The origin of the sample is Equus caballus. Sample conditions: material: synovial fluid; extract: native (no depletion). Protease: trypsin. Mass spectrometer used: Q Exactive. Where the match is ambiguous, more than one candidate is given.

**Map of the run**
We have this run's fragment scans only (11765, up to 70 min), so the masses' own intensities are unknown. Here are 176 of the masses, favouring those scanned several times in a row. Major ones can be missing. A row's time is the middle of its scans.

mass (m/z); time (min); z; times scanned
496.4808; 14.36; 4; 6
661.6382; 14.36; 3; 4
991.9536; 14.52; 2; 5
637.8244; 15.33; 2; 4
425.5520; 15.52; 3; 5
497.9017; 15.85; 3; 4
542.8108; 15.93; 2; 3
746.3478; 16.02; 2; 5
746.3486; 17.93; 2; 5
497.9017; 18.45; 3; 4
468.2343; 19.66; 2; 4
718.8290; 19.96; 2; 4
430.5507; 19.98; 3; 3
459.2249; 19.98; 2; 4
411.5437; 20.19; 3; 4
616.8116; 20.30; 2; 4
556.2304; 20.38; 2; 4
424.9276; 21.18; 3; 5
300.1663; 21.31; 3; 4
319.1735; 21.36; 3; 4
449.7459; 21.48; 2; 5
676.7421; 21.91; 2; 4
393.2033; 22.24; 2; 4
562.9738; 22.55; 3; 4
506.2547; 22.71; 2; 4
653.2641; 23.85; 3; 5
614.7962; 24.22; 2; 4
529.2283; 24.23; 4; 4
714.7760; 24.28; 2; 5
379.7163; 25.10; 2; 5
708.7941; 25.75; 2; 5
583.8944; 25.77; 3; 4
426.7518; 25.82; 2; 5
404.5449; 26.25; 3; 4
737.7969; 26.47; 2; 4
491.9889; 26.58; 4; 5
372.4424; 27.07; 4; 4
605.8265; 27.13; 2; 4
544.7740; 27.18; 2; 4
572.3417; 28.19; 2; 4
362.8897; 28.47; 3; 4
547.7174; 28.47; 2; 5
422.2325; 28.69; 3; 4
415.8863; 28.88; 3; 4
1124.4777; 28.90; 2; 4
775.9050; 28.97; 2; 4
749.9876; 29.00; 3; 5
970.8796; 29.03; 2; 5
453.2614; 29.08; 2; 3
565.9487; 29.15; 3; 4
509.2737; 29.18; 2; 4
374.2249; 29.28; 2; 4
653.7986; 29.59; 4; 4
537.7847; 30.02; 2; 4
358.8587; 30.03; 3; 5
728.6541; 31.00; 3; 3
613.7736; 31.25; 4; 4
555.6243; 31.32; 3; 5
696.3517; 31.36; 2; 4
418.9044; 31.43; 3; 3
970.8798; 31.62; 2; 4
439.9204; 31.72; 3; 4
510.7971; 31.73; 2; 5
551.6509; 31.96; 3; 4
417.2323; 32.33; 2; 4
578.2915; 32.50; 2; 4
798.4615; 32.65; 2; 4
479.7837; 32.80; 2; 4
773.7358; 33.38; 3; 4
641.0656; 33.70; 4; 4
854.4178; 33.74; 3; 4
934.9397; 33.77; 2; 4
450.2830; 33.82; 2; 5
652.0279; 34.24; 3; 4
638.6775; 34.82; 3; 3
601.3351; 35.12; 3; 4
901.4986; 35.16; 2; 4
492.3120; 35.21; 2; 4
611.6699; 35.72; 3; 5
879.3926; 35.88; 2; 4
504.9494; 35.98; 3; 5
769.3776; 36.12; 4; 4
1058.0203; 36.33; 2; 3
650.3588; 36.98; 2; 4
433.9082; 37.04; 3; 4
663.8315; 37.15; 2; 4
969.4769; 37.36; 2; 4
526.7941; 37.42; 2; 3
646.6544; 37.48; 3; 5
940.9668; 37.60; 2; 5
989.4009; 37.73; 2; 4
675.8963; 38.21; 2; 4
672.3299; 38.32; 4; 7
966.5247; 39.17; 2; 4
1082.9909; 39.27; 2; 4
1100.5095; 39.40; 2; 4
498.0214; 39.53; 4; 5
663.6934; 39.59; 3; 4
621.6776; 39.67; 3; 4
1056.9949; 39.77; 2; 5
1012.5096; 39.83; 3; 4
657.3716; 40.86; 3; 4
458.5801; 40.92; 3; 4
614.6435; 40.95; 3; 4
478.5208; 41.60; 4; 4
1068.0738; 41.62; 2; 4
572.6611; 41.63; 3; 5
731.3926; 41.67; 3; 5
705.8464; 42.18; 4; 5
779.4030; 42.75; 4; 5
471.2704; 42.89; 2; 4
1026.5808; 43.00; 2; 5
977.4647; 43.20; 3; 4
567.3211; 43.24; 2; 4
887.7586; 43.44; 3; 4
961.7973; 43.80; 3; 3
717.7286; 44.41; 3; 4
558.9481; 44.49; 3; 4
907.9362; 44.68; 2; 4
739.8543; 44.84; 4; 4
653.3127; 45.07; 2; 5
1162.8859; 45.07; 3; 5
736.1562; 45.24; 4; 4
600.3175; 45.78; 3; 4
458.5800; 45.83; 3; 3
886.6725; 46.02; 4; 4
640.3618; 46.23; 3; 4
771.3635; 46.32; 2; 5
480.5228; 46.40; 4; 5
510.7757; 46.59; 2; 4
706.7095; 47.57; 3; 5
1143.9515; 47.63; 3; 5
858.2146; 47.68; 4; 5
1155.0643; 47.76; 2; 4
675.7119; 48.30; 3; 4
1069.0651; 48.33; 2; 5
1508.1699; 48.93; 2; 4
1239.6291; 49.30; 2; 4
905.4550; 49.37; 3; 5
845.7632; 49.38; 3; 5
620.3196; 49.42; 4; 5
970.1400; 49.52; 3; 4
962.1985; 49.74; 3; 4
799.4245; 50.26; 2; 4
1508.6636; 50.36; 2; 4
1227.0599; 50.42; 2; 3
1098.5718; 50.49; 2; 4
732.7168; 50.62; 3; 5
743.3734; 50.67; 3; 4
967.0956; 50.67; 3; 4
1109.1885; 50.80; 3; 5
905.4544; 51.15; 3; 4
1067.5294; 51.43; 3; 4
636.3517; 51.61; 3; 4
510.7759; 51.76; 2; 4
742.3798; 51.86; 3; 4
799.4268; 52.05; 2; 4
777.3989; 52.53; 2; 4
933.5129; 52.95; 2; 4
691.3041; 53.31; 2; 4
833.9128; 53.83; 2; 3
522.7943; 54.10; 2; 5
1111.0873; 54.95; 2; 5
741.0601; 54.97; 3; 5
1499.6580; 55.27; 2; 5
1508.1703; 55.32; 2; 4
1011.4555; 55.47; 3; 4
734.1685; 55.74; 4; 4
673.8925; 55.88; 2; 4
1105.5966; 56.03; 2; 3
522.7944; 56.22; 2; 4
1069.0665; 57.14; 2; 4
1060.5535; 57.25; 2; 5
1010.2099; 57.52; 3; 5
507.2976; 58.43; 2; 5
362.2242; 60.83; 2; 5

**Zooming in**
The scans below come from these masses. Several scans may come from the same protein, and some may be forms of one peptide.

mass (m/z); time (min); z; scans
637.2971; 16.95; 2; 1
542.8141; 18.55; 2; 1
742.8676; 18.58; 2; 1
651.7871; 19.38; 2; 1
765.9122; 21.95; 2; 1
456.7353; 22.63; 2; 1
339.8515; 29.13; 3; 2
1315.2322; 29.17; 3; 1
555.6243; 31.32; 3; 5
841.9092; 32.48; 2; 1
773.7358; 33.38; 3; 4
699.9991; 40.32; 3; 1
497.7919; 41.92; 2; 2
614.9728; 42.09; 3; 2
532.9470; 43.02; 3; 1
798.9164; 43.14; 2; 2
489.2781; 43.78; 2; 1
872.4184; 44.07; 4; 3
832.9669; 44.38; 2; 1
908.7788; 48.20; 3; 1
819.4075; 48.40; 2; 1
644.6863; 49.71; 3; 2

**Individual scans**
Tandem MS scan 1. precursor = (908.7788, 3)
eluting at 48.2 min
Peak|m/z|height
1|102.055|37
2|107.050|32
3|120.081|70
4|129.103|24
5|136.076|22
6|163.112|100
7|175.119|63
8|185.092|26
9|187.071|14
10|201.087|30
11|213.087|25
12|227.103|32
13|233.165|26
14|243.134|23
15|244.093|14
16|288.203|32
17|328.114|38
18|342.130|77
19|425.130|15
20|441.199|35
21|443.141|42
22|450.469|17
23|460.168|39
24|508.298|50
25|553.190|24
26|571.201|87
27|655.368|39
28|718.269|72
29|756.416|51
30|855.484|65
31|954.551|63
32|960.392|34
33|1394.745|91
Best candidate: [+26.0157]-EGDDQFLEVAEAPEDVVVTFPVHR - 90%
From: Alpha-1-B glycoprotein (A1BG, F6VJR6)
What each peak is:
- 102.06: immonium E
- 120.08: immonium F
- 175.12: y1
- 185.09: a2
- 201.09: AE internal
- 213.09: b2
- 227.10: PE internal
- 243.13: LE internal
- 244.09: DQ internal
- 328.11: b3
- 342.13: PED internal
- 425.13: b4-H2O
- 441.20: PEDV internal
- 443.14: b4
- 508.30: y4
- 553.19: b5-H2O
- 571.20: b5
- 655.37: y5
- 718.27: b6
- 756.42: y6
- 855.48: y7
- 954.55: y8
- 960.39: b8
- 1394.75: y12

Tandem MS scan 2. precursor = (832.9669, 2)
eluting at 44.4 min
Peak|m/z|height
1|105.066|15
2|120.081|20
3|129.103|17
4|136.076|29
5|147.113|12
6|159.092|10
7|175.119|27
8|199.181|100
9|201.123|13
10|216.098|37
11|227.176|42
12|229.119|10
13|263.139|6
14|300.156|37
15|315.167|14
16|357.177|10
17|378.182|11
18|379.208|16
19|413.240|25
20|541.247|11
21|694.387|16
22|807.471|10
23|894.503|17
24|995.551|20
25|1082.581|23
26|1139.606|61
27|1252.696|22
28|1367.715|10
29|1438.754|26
Best candidate: LIADLGSTSITTLGFR - 99%
From: FAM3 metabolism regulating signaling molecule C (FAM3C, A0A3Q2HAZ3)
What each peak is:
- 120.08: immonium F
- 175.12: y1
- 199.18: a2
- 201.12: SI internal
- 227.18: b2
- 229.12: DL internal
- 300.16: IAD internal
- 357.18: ADLG internal
- 379.21: y3
- 413.24: b4
- 694.39: y6
- 807.47: y7
- 894.50: y8
- 995.55: y9
- 1082.58: y10
- 1139.61: y11
- 1252.70: y12
- 1367.72: y13
- 1438.75: y14

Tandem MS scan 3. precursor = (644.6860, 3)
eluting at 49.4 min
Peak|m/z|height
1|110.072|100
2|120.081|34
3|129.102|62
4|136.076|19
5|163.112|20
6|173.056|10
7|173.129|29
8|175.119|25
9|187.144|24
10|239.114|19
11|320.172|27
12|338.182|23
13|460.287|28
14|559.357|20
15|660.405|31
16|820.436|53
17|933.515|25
Best candidate: SLHTLFGDKLC[+57.0215]TVATLR - 90%
From: Albumin (ALB, P35747)
What each peak is:
- 110.07: immonium H
- 120.08: immonium F
- 173.06: GD internal
- 173.13: a2
- 175.12: y1
- 239.11: HT internal
- 320.17: b3-H2O
- 338.18: b3
- 460.29: y4
- 559.36: y5
- 660.41: y6
- 820.44: y7
- 933.52: y8

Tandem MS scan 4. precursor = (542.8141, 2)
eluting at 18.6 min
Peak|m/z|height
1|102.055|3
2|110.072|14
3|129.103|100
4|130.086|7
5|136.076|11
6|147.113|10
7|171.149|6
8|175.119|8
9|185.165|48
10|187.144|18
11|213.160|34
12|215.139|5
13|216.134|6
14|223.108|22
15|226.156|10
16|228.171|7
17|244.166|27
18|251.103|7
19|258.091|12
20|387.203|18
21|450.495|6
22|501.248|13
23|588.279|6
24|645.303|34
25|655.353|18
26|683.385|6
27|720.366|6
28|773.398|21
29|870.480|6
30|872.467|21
Best candidate: IVVKGSPC[+57.0215]PK - 99%
From: Immunoglobulin heavy constant mu (IGHM, H9GZQ9)
What each peak is:
- 129.10: y1-H2O
- 130.09: y1-NH3
- 147.11: y1
- 185.17: a2
- 213.16: b2
- 226.16: y2-H2O
- 228.17: VK internal
- 244.17: y2
- 258.09: PC[+57.0215] internal
- 387.20: y7^2
- 501.25: y4
- 588.28: y5
- 645.30: y6
- 773.40: y7
- 872.47: y8

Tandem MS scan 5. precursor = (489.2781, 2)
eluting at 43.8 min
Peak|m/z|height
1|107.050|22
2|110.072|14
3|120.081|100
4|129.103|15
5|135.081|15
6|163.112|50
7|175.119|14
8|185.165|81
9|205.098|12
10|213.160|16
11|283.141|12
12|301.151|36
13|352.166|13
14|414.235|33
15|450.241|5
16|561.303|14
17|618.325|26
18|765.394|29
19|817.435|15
Best candidate: LVFGFLN[-17.0265]GK - 75%; alternatively none of these - 25%
From: Purine nucleoside phosphorylase (LOC100072592, F7AZD1), if the peptide is right
What each peak is:
- 120.08: immonium F
- 129.10: y1-H2O
- 185.17: a2
- 205.10: FG internal
- 213.16: b2
- 283.14: y3-H2O
- 301.15: y3
- 352.17: FGF internal
- 414.24: y4
- 561.30: y5
- 618.33: y6
- 765.39: y7

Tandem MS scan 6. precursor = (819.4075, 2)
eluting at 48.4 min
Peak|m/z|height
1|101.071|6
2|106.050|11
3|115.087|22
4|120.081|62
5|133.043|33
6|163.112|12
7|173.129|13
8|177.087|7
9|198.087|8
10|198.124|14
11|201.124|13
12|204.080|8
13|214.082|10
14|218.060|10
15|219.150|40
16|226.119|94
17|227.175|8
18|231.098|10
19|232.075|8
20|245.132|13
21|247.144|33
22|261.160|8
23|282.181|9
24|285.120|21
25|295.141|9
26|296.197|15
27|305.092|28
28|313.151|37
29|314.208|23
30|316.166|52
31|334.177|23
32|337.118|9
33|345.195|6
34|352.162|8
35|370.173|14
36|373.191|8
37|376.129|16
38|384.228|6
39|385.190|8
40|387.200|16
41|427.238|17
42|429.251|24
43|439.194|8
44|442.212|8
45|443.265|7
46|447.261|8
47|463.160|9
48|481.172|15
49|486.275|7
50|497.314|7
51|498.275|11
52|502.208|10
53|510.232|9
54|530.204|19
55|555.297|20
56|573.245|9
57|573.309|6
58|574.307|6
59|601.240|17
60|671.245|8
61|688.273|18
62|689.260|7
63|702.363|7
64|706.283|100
Best candidate: FVSILMAGIPQSGC[+57.0215]AS - 99%
From: Purine nucleoside phosphorylase (LOC100072592, F7AZD1)
What each peak is:
- 101.07: immonium Q
- 106.05: y1
- 120.08: immonium F
- 133.04: immonium C(cam)
- 177.09: y2
- 219.15: a2
- 247.14: b2
- 295.14: PQS-H2O internal
- 296.20: SIL-H2O internal
- 305.09: SGC[+57.0215] internal
- 313.15: PQS internal
- 314.21: SIL internal
- 316.17: b3-H2O
- 334.18: b3
- 337.12: y3
- 370.17: PQSG internal
- 373.19: LMAG internal
- 376.13: y4-H2O
- 429.25: b4-H2O
- 447.26: b4
- 463.16: y5-H2O
- 481.17: y5
- 530.20: PQSGC[+57.0215] internal
- 601.24: PQSGC[+57.0215]A internal
- 688.27: y7-H2O
- 689.26: y7-NH3
- 706.28: y7

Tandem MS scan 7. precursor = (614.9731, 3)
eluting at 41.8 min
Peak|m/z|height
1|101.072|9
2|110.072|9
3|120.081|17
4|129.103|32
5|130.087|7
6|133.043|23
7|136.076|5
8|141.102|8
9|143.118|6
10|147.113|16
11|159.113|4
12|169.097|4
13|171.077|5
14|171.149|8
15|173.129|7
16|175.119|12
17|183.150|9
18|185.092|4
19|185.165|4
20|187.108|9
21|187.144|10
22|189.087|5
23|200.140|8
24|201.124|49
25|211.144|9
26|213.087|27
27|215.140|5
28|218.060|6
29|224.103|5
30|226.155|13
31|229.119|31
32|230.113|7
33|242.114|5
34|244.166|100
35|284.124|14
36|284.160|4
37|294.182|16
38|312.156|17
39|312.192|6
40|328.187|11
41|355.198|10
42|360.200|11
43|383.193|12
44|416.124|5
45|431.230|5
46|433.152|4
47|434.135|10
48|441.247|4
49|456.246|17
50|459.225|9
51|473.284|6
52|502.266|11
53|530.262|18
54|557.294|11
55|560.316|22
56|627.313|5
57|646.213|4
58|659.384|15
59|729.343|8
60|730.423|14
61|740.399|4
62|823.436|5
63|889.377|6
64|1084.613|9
Best candidate: APDVFPLTIC[+57.0215]GN[+0.9840]TPDPK - 98%
From: Immunoglobulin heavy constant mu (IGHM, H9GZQ9)
What each peak is:
- 120.08: immonium F
- 129.10: y1-H2O
- 130.09: y1-NH3
- 133.04: immonium C(cam)
- 141.10: a2
- 147.11: y1
- 169.10: b2
- 226.16: y2-H2O
- 244.17: y2
- 284.12: b3
- 294.18: PLT-H2O internal
- 312.16: PDV internal
- 312.19: PLT internal
- 355.20: a4
- 383.19: b4
- 434.14: C[+57.0215]GN[+0.9840]T internal
- 456.25: y4
- 459.23: PDVF internal
- 502.27: a5
- 530.26: b5
- 557.29: y5
- 627.31: b6
- 729.34: y7
- 740.40: b7
- 823.44: b8-H2O
- 889.38: y8

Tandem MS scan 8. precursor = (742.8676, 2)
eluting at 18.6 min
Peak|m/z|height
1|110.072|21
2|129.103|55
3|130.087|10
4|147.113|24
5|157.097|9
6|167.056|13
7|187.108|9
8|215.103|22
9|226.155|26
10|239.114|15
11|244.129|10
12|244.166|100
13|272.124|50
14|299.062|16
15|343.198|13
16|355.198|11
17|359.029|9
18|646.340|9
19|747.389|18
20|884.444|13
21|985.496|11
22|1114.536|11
Best candidate: VDGVETHTATTEPK - 99%
From: Immunoglobulin heavy constant mu (IGHM, H9GZQ9)
What each peak is:
- 110.07: immonium H
- 129.10: y1-H2O
- 130.09: y1-NH3
- 147.11: y1
- 157.10: GV internal
- 187.11: a2
- 215.10: b2
- 226.16: y2-H2O
- 239.11: TH internal
- 244.13: a3
- 244.17: y2
- 272.12: b3
- 355.20: y3-H2O
- 646.34: y6
- 747.39: y7
- 884.44: y8
- 985.50: y9
- 1114.54: y10

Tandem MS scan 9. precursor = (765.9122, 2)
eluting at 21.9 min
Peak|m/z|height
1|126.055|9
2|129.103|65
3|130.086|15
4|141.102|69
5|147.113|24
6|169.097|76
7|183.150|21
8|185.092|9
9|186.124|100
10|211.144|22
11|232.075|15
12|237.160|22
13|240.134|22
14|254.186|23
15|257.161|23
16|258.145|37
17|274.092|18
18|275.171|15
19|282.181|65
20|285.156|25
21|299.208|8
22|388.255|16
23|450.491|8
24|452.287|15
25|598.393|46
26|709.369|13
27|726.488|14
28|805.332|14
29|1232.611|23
Best candidate: LK[+57.0215]AC[+57.0215]C[+57.0215]DKPLLQK - 70%; alternatively [+57.0215]-LKAC[+57.0215]C[+57.0215]DKPLLQK - 15%
Positional isomers that this scan does not fully resolve.
From: Albumin (ALB, P35747)
What each peak is (best match):
- 129.10: y1-H2O
- 130.09: y1-NH3
- 147.11: y1
- 257.16: y2-H2O
- 258.15: y2-NH3
- 275.17: y2
- 282.18: b2-NH3
- 299.21: b2
- 388.26: y3
- 452.29: PLLQ internal
- 598.39: y5
- 709.37: y11^2
- 726.49: y6
- 805.33: b6
- 1232.61: y10

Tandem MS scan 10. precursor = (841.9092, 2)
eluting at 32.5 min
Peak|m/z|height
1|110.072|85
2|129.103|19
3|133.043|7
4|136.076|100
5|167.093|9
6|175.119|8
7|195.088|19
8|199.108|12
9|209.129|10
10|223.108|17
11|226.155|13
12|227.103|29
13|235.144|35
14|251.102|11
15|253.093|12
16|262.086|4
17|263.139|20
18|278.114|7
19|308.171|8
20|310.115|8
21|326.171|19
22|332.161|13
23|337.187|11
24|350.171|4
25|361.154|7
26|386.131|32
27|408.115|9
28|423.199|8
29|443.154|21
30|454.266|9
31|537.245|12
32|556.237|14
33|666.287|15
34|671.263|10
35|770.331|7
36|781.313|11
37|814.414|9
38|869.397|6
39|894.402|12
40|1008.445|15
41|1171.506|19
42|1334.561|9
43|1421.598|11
Best candidate: KPEVTC[+57.0215]VVVDLGHDD - 99%
From: Immunoglobulin heavy constant mu (IGHM, H9GZQ9)
What each peak is:
- 110.07: immonium H
- 133.04: immonium C(cam)
- 209.13: b2-NH3
- 226.16: b2
- 308.17: LGH internal
- 310.12: GHD internal
- 326.17: PEV internal
- 337.19: b3-H2O
- 361.15: VTC[+57.0215] internal
- 386.13: y3
- 423.20: DLGH internal
- 443.15: y4
- 454.27: b4
- 556.24: y5
- 671.26: y6
- 770.33: y7
- 814.41: b7
- 869.40: y8

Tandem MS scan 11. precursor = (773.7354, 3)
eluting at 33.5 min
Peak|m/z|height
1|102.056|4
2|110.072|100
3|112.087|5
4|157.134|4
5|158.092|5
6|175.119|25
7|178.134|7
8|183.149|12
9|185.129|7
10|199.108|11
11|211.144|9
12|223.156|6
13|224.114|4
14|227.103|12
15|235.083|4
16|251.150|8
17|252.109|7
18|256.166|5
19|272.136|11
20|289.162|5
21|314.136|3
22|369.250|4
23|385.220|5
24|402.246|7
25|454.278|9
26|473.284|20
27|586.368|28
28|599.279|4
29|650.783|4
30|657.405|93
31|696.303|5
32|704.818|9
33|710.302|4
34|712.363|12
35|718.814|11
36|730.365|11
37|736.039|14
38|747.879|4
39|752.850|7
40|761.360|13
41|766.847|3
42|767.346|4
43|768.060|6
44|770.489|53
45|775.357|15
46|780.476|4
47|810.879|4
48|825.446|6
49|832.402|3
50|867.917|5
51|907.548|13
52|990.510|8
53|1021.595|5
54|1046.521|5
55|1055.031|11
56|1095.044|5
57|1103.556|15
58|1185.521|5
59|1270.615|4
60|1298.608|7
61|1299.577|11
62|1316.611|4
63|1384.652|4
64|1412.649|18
Best candidate: LPESERLPC[+57.0215]SENHLALALNR - 99%
From: Albumin (ALB, P35747)
What each peak is:
- 102.06: immonium E
- 110.07: immonium H
- 112.09: immonium R-NH3
- 157.13: LA-CO internal
- 158.09: y1-NH3
- 175.12: y1
- 183.15: a2
- 185.13: LA internal
- 199.11: PE-CO internal
- 211.14: b2
- 223.16: HL-CO internal
- 224.11: NH-CO internal
- 227.10: PE internal
- 251.15: HL internal
- 252.11: NH internal
- 256.17: ALA internal
- 272.14: y2-NH3
- 289.16: y2
- 314.14: PES internal
- 369.25: LALA internal
- 385.22: y3-NH3
- 402.25: y3
- 454.28: y8^2
- 473.28: y4
- 586.37: y5
- 599.28: PESER internal
- 657.41: y6
- 712.36: b6
- 736.04: y19^3
- 747.88: y13^2
- 766.85: b13-NH3^2
- 767.35: b13-NH3^2 13C
- 768.06: prec-NH3^3
- 770.49: y7
- 775.36: b13^2
- 825.45: b7
- 907.55: y8
- 990.51: y17^2
- 1021.60: y9
- 1046.52: y18-NH3^2
- 1055.03: y18^2
- 1095.04: y19-NH3^2
- 1103.56: y19^2
- 1270.62: a11
- 1298.61: b11
- 1384.65: a12
- 1412.65: b12

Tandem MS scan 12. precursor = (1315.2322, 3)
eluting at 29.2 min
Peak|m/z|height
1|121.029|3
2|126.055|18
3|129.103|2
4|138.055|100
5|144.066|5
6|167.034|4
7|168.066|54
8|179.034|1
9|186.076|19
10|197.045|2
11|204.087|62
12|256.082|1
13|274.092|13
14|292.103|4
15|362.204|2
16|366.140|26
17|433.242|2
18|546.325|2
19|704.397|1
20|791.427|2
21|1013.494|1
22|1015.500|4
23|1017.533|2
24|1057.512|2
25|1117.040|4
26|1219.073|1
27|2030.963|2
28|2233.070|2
Best candidate: VKDFN[+1913.6770]C[+57.0215]TTSSVSSALANTK - 90%
From: Histidine-rich glycoprotein (hrg, A0A915VF08)
What each peak is:
- 129.10: y1-H2O
- 138.06: HexNAc fragment oxonium
- 144.07: HexNAc fragment oxonium
- 168.07: HexNAc-2H2O oxonium
- 186.08: HexNAc-H2O oxonium
- 204.09: HexNAc oxonium
- 274.09: NeuAc-H2O oxonium
- 292.10: NeuAc oxonium
- 362.20: y3
- 366.14: HexHexNAc oxonium
- 433.24: y4
- 546.33: y5
- 704.40: y7
- 791.43: y8
- 1015.50: Y0^2
- 1117.04: Y1^2
- 2233.07: Y1

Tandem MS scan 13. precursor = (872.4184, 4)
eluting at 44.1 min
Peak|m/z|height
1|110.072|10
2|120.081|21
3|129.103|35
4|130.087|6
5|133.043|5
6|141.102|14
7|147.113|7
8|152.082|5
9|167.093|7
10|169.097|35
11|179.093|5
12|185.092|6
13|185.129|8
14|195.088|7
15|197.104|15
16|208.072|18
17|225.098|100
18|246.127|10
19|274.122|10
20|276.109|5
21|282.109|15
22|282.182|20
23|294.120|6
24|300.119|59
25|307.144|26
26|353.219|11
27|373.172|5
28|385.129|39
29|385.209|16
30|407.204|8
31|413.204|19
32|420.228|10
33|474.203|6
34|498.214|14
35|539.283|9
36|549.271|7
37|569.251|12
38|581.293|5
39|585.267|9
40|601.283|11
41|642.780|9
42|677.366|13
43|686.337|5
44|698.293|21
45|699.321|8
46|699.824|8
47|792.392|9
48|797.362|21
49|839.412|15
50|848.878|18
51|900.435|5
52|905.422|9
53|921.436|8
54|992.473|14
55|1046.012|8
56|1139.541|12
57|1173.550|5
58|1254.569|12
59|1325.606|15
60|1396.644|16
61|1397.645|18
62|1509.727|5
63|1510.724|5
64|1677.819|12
Best candidate: SHC[+57.0215]IAEVKEDDLPSDLPALAADFAEDKEIC[+57.0215]K - 99%
From: Albumin (ALB, P35747)
What each peak is:
- 110.07: immonium H
- 120.08: immonium F
- 129.10: y1-H2O
- 130.09: y1-NH3
- 133.04: immonium C(cam)
- 141.10: PA-CO internal
- 147.11: y1
- 169.10: PA internal
- 185.09: PS internal
- 185.13: IA internal
- 197.10: a2
- 225.10: b2
- 246.13: C[+57.0215]I-CO internal
- 274.12: C[+57.0215]I internal
- 282.11: PSD-H2O internal
- 282.18: LPA internal
- 300.12: PSD internal
- 307.14: y2
- 353.22: PALA internal
- 373.17: KED internal
- 385.13: b3
- 413.20: DLPS internal
- 420.23: y3
- 474.20: C[+57.0215]IAE internal
- 498.21: b4
- 539.28: PALAAD internal
- 549.27: y4
- 569.25: b5
- 581.29: PSDLPA internal
- 585.27: b10^2
- 642.78: b11^2
- 677.37: y5
- 698.29: b6
- 699.32: b12^2
- 699.82: b12^2 13C
- 792.39: y6
- 797.36: b7
- 839.41: y15^2
- 848.88: b15^2
- 905.42: b16^2
- 921.44: y7
- 992.47: y8
- 1046.01: b19^2
- 1139.54: y9
- 1254.57: y10
- 1325.61: y11
- 1396.64: y12
- 1397.65: b12
- 1509.73: y13
- 1510.72: y13 13C
- 1677.82: y15

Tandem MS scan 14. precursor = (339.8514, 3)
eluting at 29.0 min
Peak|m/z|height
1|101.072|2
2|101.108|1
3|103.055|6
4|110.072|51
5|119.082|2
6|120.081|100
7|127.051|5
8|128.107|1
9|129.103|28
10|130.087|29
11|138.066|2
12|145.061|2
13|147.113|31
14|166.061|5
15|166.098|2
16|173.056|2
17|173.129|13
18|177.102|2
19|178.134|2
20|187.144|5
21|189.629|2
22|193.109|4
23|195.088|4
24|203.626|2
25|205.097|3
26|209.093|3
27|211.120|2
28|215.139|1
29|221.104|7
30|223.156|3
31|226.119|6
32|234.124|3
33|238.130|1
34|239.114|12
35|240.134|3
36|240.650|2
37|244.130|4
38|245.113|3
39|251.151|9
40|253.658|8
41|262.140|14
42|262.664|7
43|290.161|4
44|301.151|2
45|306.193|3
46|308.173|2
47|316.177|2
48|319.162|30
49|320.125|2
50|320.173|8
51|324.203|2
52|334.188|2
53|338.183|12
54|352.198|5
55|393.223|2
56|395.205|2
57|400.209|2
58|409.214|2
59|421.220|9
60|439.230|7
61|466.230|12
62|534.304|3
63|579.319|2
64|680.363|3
Best candidate: SLHTLFGDK - 99%
From: Albumin (ALB, P35747)
What each peak is:
- 101.11: immonium K
- 110.07: immonium H
- 120.08: immonium F
- 129.10: y1-H2O
- 130.09: y1-NH3
- 145.06: GD-CO internal
- 147.11: y1
- 173.06: GD internal
- 173.13: a2
- 177.10: FG-CO internal
- 187.14: TL-CO internal
- 205.10: FG internal
- 211.12: HT-CO internal
- 215.14: TL internal
- 221.10: HT-H2O internal
- 223.16: LH-CO internal
- 239.11: HT internal
- 244.13: y2-H2O
- 245.11: y2-NH3
- 251.15: LH internal
- 262.14: y2
- 290.16: y5^2
- 301.15: y3-H2O
- 319.16: y3
- 320.13: FGD internal
- 320.17: b3-H2O
- 334.19: LHT-H2O internal
- 338.18: b3
- 352.20: LHT internal
- 400.21: y7-H2O^2
- 409.21: y7^2
- 421.22: b4-H2O
- 439.23: b4
- 466.23: y4
- 534.30: b5-H2O
- 579.32: y5
- 680.36: y6

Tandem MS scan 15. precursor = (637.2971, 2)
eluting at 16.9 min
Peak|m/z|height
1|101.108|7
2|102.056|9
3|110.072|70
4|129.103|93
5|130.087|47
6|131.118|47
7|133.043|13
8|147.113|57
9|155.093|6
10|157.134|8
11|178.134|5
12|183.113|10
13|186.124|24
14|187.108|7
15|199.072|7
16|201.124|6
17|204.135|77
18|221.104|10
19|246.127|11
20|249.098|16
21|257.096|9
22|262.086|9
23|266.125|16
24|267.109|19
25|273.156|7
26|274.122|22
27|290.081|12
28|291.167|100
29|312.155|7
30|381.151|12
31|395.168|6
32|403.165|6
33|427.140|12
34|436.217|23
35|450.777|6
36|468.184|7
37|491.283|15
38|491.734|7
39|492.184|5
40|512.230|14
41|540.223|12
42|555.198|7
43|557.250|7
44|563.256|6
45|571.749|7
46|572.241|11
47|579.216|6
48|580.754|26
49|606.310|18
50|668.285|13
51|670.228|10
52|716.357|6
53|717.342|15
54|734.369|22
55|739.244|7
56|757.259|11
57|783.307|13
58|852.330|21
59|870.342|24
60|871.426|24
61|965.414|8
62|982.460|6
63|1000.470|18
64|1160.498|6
Best candidate: IC[+57.0215]EHQDSISGK - 99%
From: Albumin (ALB, P35747)
What each peak is:
- 101.11: immonium K
- 102.06: immonium E
- 110.07: immonium H
- 129.10: y1-H2O
- 130.09: y1-NH3
- 133.04: immonium C(cam)
- 147.11: y1
- 183.11: SI-H2O internal
- 186.12: y2-H2O
- 187.11: y2-NH3
- 201.12: SI internal
- 204.14: y2
- 246.13: a2
- 249.10: EH-H2O internal
- 262.09: C[+57.0215]E-CO internal
- 266.13: HQ internal
- 267.11: EH internal
- 273.16: y3-H2O
- 274.12: b2
- 290.08: C[+57.0215]E internal
- 291.17: y3
- 381.15: HQD internal
- 395.17: EHQ internal
- 403.17: b3
- 427.14: C[+57.0215]EH internal
- 436.22: y8^2
- 468.18: HQDS internal
- 491.28: y5
- 491.73: y9-H2O^2
- 512.23: a4
- 540.22: b4
- 555.20: C[+57.0215]EHQ internal
- 571.75: y10-H2O^2
- 572.24: y10-NH3^2
- 580.75: y10^2
- 606.31: y6
- 668.29: b5
- 716.36: y7-H2O
- 717.34: y7-NH3
- 734.37: y7
- 783.31: b6
- 852.33: b7-H2O
- 870.34: b7
- 871.43: y8
- 965.41: b8-H2O
- 982.46: y9-H2O
- 1000.47: y9
- 1160.50: y10

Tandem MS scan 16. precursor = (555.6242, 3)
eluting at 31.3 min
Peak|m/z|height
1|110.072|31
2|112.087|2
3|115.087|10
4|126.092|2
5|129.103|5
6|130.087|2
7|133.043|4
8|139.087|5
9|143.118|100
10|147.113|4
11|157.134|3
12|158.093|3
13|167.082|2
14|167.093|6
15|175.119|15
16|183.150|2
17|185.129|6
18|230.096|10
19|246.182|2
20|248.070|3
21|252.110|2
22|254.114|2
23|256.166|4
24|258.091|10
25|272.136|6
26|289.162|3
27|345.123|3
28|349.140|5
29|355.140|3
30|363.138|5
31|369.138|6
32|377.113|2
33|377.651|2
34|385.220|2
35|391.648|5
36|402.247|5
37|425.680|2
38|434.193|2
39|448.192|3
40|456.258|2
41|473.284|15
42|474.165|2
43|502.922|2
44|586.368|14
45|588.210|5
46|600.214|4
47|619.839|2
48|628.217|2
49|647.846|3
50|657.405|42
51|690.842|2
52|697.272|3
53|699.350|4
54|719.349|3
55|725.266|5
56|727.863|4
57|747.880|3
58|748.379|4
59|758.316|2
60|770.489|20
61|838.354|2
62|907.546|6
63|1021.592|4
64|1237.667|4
Relative to scan 11, this peptide measures about 654.33 Da lighter. The peaks in common include that scan's y3, y4, y5, y6, y7, y8, y9 and y13^2. Moved by the same mass, divided by the ion's charge: scan 11's b12 to 758.32 (b6 here), b13^2 to 448.19 (b7^2 here).
Best candidate: [+57.0215]-LPC[+57.0215]SENHLALALNR - 85%; alternatively none of these - 15%
From: Albumin (ALB, P35747)
What each peak is:
- 110.07: immonium H
- 112.09: immonium R-NH3
- 133.04: immonium C(cam)
- 143.12: a1
- 157.13: LA-CO internal
- 158.09: y1-NH3
- 175.12: y1
- 185.13: LA internal
- 230.10: PC[+57.0215]-CO internal
- 248.07: C[+57.0215]S internal
- 252.11: NH internal
- 256.17: ALA internal
- 258.09: PC[+57.0215] internal
- 272.14: y2-NH3
- 289.16: y2
- 345.12: PC[+57.0215]S internal
- 377.11: C[+57.0215]SE internal
- 385.22: y3-NH3
- 402.25: y3
- 448.19: b7^2
- 456.26: y4-NH3
- 473.28: y4
- 474.17: PC[+57.0215]SE internal
- 586.37: y5
- 588.21: PC[+57.0215]SEN internal
- 657.41: y6
- 690.84: y12-NH3^2
- 699.35: y12^2
- 725.27: PC[+57.0215]SENH internal
- 747.88: y13^2
- 748.38: y13^2 13C
- 758.32: b6
- 770.49: y7
- 907.55: y8
- 1021.59: y9
- 1237.67: y11

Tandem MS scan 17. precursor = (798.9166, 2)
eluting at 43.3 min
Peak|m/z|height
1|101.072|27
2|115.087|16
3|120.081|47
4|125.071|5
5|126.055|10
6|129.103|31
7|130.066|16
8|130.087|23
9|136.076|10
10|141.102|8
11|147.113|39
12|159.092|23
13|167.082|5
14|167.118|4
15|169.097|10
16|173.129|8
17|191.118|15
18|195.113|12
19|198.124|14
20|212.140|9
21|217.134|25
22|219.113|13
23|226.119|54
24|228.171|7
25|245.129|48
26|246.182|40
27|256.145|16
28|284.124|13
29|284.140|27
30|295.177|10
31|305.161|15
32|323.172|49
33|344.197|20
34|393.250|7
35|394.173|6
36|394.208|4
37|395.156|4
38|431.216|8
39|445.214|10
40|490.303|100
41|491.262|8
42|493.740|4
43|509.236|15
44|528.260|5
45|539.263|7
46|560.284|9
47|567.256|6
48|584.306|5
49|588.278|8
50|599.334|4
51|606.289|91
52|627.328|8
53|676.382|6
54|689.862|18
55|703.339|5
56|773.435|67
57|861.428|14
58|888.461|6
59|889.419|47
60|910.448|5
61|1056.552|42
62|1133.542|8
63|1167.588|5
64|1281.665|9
Best candidate: FAPPQPADPWPFVK - 99%
From: Carboxylic ester hydrolase (LOC100050685, A0A9L0SFT5)
What each peak is:
- 101.07: immonium Q
- 120.08: immonium F
- 129.10: y1-H2O
- 130.09: y1-NH3
- 147.11: y1
- 159.09: immonium W
- 191.12: a2
- 219.11: b2
- 228.17: y2-H2O
- 246.18: y2
- 284.12: PAD internal
- 323.17: PPQ internal
- 344.20: PFV internal
- 393.25: y3
- 394.21: APPQ internal
- 490.30: y4
- 491.26: PPQPA internal
- 509.24: PQPAD internal
- 528.26: PWPF internal
- 567.26: PADPW internal
- 606.29: PPQPAD internal
- 627.33: PWPFV internal
- 676.38: y5
- 689.86: y12^2
- 773.44: y6
- 888.46: y7
- 1056.55: y9
- 1167.59: y10-NH3
- 1281.67: y11

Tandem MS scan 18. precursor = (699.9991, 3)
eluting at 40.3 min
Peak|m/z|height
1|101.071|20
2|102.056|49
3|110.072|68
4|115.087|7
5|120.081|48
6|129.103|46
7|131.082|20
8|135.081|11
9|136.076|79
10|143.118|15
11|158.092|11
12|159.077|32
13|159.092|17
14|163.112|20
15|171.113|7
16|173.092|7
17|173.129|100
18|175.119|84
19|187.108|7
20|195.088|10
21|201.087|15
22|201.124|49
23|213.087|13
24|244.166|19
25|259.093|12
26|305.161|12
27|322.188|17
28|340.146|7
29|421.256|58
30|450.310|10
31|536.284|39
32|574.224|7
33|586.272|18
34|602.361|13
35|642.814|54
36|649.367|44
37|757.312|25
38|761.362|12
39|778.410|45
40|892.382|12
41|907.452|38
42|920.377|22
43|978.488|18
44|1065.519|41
Best candidate: TVMAHGC[+57.0215]YLSAEELDVFR - 99%
From: Guanine deaminase (GDA, A0A9L0RZV4)
What each peak is:
- 102.06: immonium E
- 110.07: immonium H
- 120.08: immonium F
- 131.08: SA-CO internal
- 136.08: immonium Y
- 158.09: y1-NH3
- 159.08: SA internal
- 173.09: AE-CO internal
- 173.13: a2
- 175.12: y1
- 195.09: HG internal
- 201.09: AE internal
- 201.12: b2
- 259.09: EE internal
- 305.16: y2-NH3
- 322.19: y2
- 340.15: MAH internal
- 421.26: y3
- 536.28: y4
- 649.37: y5
- 757.31: b7
- 778.41: y6
- 892.38: a8
- 907.45: y7
- 920.38: b8
- 978.49: y8
- 1065.52: y9

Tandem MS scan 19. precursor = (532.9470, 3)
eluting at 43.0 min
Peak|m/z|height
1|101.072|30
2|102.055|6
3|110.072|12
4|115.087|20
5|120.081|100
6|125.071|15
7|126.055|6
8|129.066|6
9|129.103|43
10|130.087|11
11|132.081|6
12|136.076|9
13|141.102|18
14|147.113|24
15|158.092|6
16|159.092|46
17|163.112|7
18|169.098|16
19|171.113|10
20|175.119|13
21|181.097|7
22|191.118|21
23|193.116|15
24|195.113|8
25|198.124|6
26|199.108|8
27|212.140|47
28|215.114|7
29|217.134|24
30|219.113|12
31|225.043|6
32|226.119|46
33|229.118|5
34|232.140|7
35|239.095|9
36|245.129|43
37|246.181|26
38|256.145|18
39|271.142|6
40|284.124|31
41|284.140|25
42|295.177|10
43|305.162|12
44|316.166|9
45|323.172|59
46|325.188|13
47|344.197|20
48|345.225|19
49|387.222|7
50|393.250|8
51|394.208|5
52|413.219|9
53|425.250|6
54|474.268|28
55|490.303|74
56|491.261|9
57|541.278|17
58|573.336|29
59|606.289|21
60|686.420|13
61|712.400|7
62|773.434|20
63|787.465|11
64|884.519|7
The same neutral mass as scan 17, at another charge and at about the same time. Shared peaks include scan 17's b2, y1, y2, y3, y4 and y6.
Best candidate: FAPPQPADPWPFVK - 99%
From: Carboxylic ester hydrolase (LOC100050685, A0A9L0SFT5)
What each peak is:
- 101.07: immonium Q
- 120.08: immonium F
- 129.10: y1-H2O
- 130.09: y1-NH3
- 147.11: y1
- 159.09: immonium W
- 191.12: a2
- 219.11: b2
- 246.18: y2
- 284.12: PAD internal
- 316.17: b3
- 323.17: PPQ internal
- 344.20: PFV internal
- 387.22: y6^2
- 393.25: y3
- 394.21: APPQ internal
- 413.22: b4
- 490.30: y4
- 491.26: PPQPA internal
- 541.28: b5
- 606.29: PPQPAD internal
- 773.43: y6
Further peaks fit a co-eluting peptide: KAPQVSTPTLVEIGR [z=3] - y1 175.12, y2 232.14, y3 345.23, b4 425.25, y4 474.27, y5 573.34, y6 686.42, b7 712.40, y7 787.47, y8 884.52

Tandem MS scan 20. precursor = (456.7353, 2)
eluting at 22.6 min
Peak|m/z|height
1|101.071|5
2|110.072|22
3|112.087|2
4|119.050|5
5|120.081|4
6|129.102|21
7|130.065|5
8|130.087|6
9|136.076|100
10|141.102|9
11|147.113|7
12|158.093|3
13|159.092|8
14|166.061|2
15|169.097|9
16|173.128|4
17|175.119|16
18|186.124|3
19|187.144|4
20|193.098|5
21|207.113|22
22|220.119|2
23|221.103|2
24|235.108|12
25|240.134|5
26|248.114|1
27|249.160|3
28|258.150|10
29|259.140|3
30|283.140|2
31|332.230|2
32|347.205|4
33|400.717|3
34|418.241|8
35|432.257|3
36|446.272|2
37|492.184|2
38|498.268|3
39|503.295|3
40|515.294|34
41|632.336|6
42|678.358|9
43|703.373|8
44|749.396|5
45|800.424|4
Best candidate: YAYPAATR - 99%
From: C3/C5 convertase (C2, A0A3Q2HC43)
What each peak is:
- 112.09: immonium R-NH3
- 136.08: immonium Y
- 141.10: PA-CO internal
- 158.09: y1-NH3
- 169.10: PA internal
- 175.12: y1
- 207.11: a2
- 235.11: b2
- 240.13: PAA internal
- 258.15: y5^2
- 259.14: y2-NH3
- 347.21: y3
- 418.24: y4
- 498.27: y5-NH3
- 515.29: y5
- 678.36: y6
- 749.40: y7

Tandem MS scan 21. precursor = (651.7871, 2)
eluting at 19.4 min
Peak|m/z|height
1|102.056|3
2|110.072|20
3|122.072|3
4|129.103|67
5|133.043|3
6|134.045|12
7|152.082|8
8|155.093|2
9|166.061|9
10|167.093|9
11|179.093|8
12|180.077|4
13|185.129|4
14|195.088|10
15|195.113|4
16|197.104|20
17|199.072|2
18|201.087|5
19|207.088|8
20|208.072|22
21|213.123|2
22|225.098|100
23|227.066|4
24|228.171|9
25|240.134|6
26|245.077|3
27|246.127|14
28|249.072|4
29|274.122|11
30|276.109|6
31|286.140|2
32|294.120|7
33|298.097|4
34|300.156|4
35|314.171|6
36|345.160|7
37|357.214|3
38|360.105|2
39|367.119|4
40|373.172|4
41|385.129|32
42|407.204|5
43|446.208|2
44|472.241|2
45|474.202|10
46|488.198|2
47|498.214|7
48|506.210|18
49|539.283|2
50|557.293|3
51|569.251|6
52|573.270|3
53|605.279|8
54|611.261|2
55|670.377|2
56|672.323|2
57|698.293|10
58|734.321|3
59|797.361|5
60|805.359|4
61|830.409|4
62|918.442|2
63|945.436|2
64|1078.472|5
Compared with scan 13, this peptide measures about 2184.08 Da lighter. Recurring here: that scan's b2, b3, b4, b5, b6 and b7.
Best candidate: SHC[+57.0215]IAEVKEDD - 99%
From: Albumin (ALB, P35747)
What each peak is:
- 102.06: immonium E
- 110.07: immonium H
- 133.04: immonium C(cam)
- 134.05: y1
- 185.13: IA internal
- 197.10: a2
- 201.09: AE internal
- 207.09: b2-H2O
- 225.10: b2
- 227.07: ED-H2O internal
- 228.17: VK internal
- 245.08: ED internal
- 246.13: C[+57.0215]I-CO internal
- 249.07: y2
- 274.12: C[+57.0215]I internal
- 298.10: HC[+57.0215] internal
- 300.16: AEV internal
- 314.17: IAE internal
- 345.16: C[+57.0215]IA internal
- 357.21: EVK internal
- 360.11: y3-H2O
- 367.12: b3-H2O
- 373.17: KED internal
- 385.13: b3
- 472.24: VKED internal
- 474.20: C[+57.0215]IAE internal
- 488.20: y4-H2O
- 498.21: b4
- 506.21: y4
- 569.25: b5
- 605.28: y5
- 698.29: b6
- 734.32: y6
- 797.36: b7
- 805.36: y7
- 918.44: y8
- 1078.47: y9

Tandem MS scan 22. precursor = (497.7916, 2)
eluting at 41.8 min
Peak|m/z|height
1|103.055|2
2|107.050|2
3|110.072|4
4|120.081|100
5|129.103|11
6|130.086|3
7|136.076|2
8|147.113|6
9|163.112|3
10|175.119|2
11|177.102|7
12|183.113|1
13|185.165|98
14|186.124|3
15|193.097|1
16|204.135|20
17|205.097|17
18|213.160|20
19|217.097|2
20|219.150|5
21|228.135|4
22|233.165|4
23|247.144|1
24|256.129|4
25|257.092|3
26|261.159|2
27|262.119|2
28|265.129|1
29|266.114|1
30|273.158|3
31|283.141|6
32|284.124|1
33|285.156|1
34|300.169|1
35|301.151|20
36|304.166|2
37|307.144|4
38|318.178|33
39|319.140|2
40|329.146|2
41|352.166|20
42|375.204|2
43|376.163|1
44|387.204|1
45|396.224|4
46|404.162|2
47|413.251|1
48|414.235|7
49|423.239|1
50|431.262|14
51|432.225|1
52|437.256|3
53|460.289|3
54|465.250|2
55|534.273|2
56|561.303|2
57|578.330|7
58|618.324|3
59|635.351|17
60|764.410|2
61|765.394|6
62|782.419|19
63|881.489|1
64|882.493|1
Best candidate: LVFGFLNGK - 99%
From: Purine nucleoside phosphorylase (LOC100072592, F7AZD1)
What each peak is:
- 120.08: immonium F
- 129.10: y1-H2O
- 130.09: y1-NH3
- 147.11: y1
- 177.10: FG-CO internal
- 185.17: a2
- 186.12: y2-H2O
- 204.14: y2
- 205.10: FG internal
- 213.16: b2
- 219.15: VF-CO internal
- 228.14: LN internal
- 233.17: FL-CO internal
- 247.14: VF internal
- 261.16: FL internal
- 285.16: LNG internal
- 300.17: y3-H2O
- 301.15: y3-NH3
- 304.17: VFG internal
- 318.18: y3
- 352.17: FGF internal
- 375.20: FLN internal
- 413.25: y4-H2O
- 414.24: y4-NH3
- 431.26: y4
- 432.23: GFLN internal
- 465.25: FGFL internal
- 561.30: y5-NH3
- 578.33: y5
- 618.32: y6-NH3
- 635.35: y6
- 765.39: y7-NH3
- 782.42: y7
- 881.49: y8
- 882.49: y8 13C

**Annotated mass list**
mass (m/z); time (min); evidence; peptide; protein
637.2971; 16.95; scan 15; IC[+57.0215]EHQDSISGK; ALB
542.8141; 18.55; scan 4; IVVKGSPC[+57.0215]PK; IGHM
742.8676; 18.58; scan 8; VDGVETHTATTEPK; IGHM
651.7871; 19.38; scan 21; SHC[+57.0215]IAEVKEDD; ALB
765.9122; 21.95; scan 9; LK[+57.0215]AC[+57.0215]C[+57.0215]DKPLLQK (site uncertain); ALB
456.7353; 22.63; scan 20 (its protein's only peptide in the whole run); YAYPAATR; C3/C5 convertase (A0A3Q2HC43) (rests on one peptide)
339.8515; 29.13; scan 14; SLHTLFGDK; ALB
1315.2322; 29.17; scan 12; VKDFN[+1913.6770]C[+57.0215]TTSSVSSALANTK; hrg
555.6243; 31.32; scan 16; [+57.0215]-LPC[+57.0215]SENHLALALNR; ALB
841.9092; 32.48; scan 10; KPEVTC[+57.0215]VVVDLGHDD; IGHM
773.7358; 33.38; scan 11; LPESERLPC[+57.0215]SENHLALALNR; ALB
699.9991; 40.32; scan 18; TVMAHGC[+57.0215]YLSAEELDVFR; GDA
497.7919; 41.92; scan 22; LVFGFLNGK; Purine nucleoside phosphorylase (F7AZD1)
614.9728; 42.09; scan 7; APDVFPLTIC[+57.0215]GN[+0.9840]TPDPK; IGHM
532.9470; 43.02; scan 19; FAPPQPADPWPFVK; Carboxylic ester hydrolase (A0A9L0SFT5)
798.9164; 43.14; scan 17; FAPPQPADPWPFVK; Carboxylic ester hydrolase (A0A9L0SFT5)
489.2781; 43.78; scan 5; LVFGFLN[-17.0265]GK (uncertain); Purine nucleoside phosphorylase (F7AZD1), if the peptide is right
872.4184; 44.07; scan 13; SHC[+57.0215]IAEVKEDDLPSDLPALAADFAEDKEIC[+57.0215]K; ALB
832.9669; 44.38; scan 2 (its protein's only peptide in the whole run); LIADLGSTSITTLGFR; FAM3C (rests on one peptide)
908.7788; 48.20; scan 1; [+26.0157]-EGDDQFLEVAEAPEDVVVTFPVHR; A1BG
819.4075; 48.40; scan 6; FVSILMAGIPQSGC[+57.0215]AS; Purine nucleoside phosphorylase (F7AZD1)
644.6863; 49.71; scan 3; SLHTLFGDKLC[+57.0215]TVATLR; ALB

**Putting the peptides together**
- Scans 3, 9, 11, 13, 14, 15, 16 and 21: 8 peptides of Albumin (ALB, P35747). These scans cover residues 89-105, 287-340 and 463-482 of its 607 residues.
- Scans 4, 7, 8 and 10: 4 peptides of Immunoglobulin heavy constant mu (IGHM, H9GZQ9). These scans cover residues 135-151, 226-235, 263-277 and 286-299 of its 525 residues.
- Scans 6 and 22: 2 peptides of Purine nucleoside phosphorylase (LOC100072592, F7AZD1). These scans cover residues 68-76 and 274-289 of its 289 residues. Scan 5 may belong here too.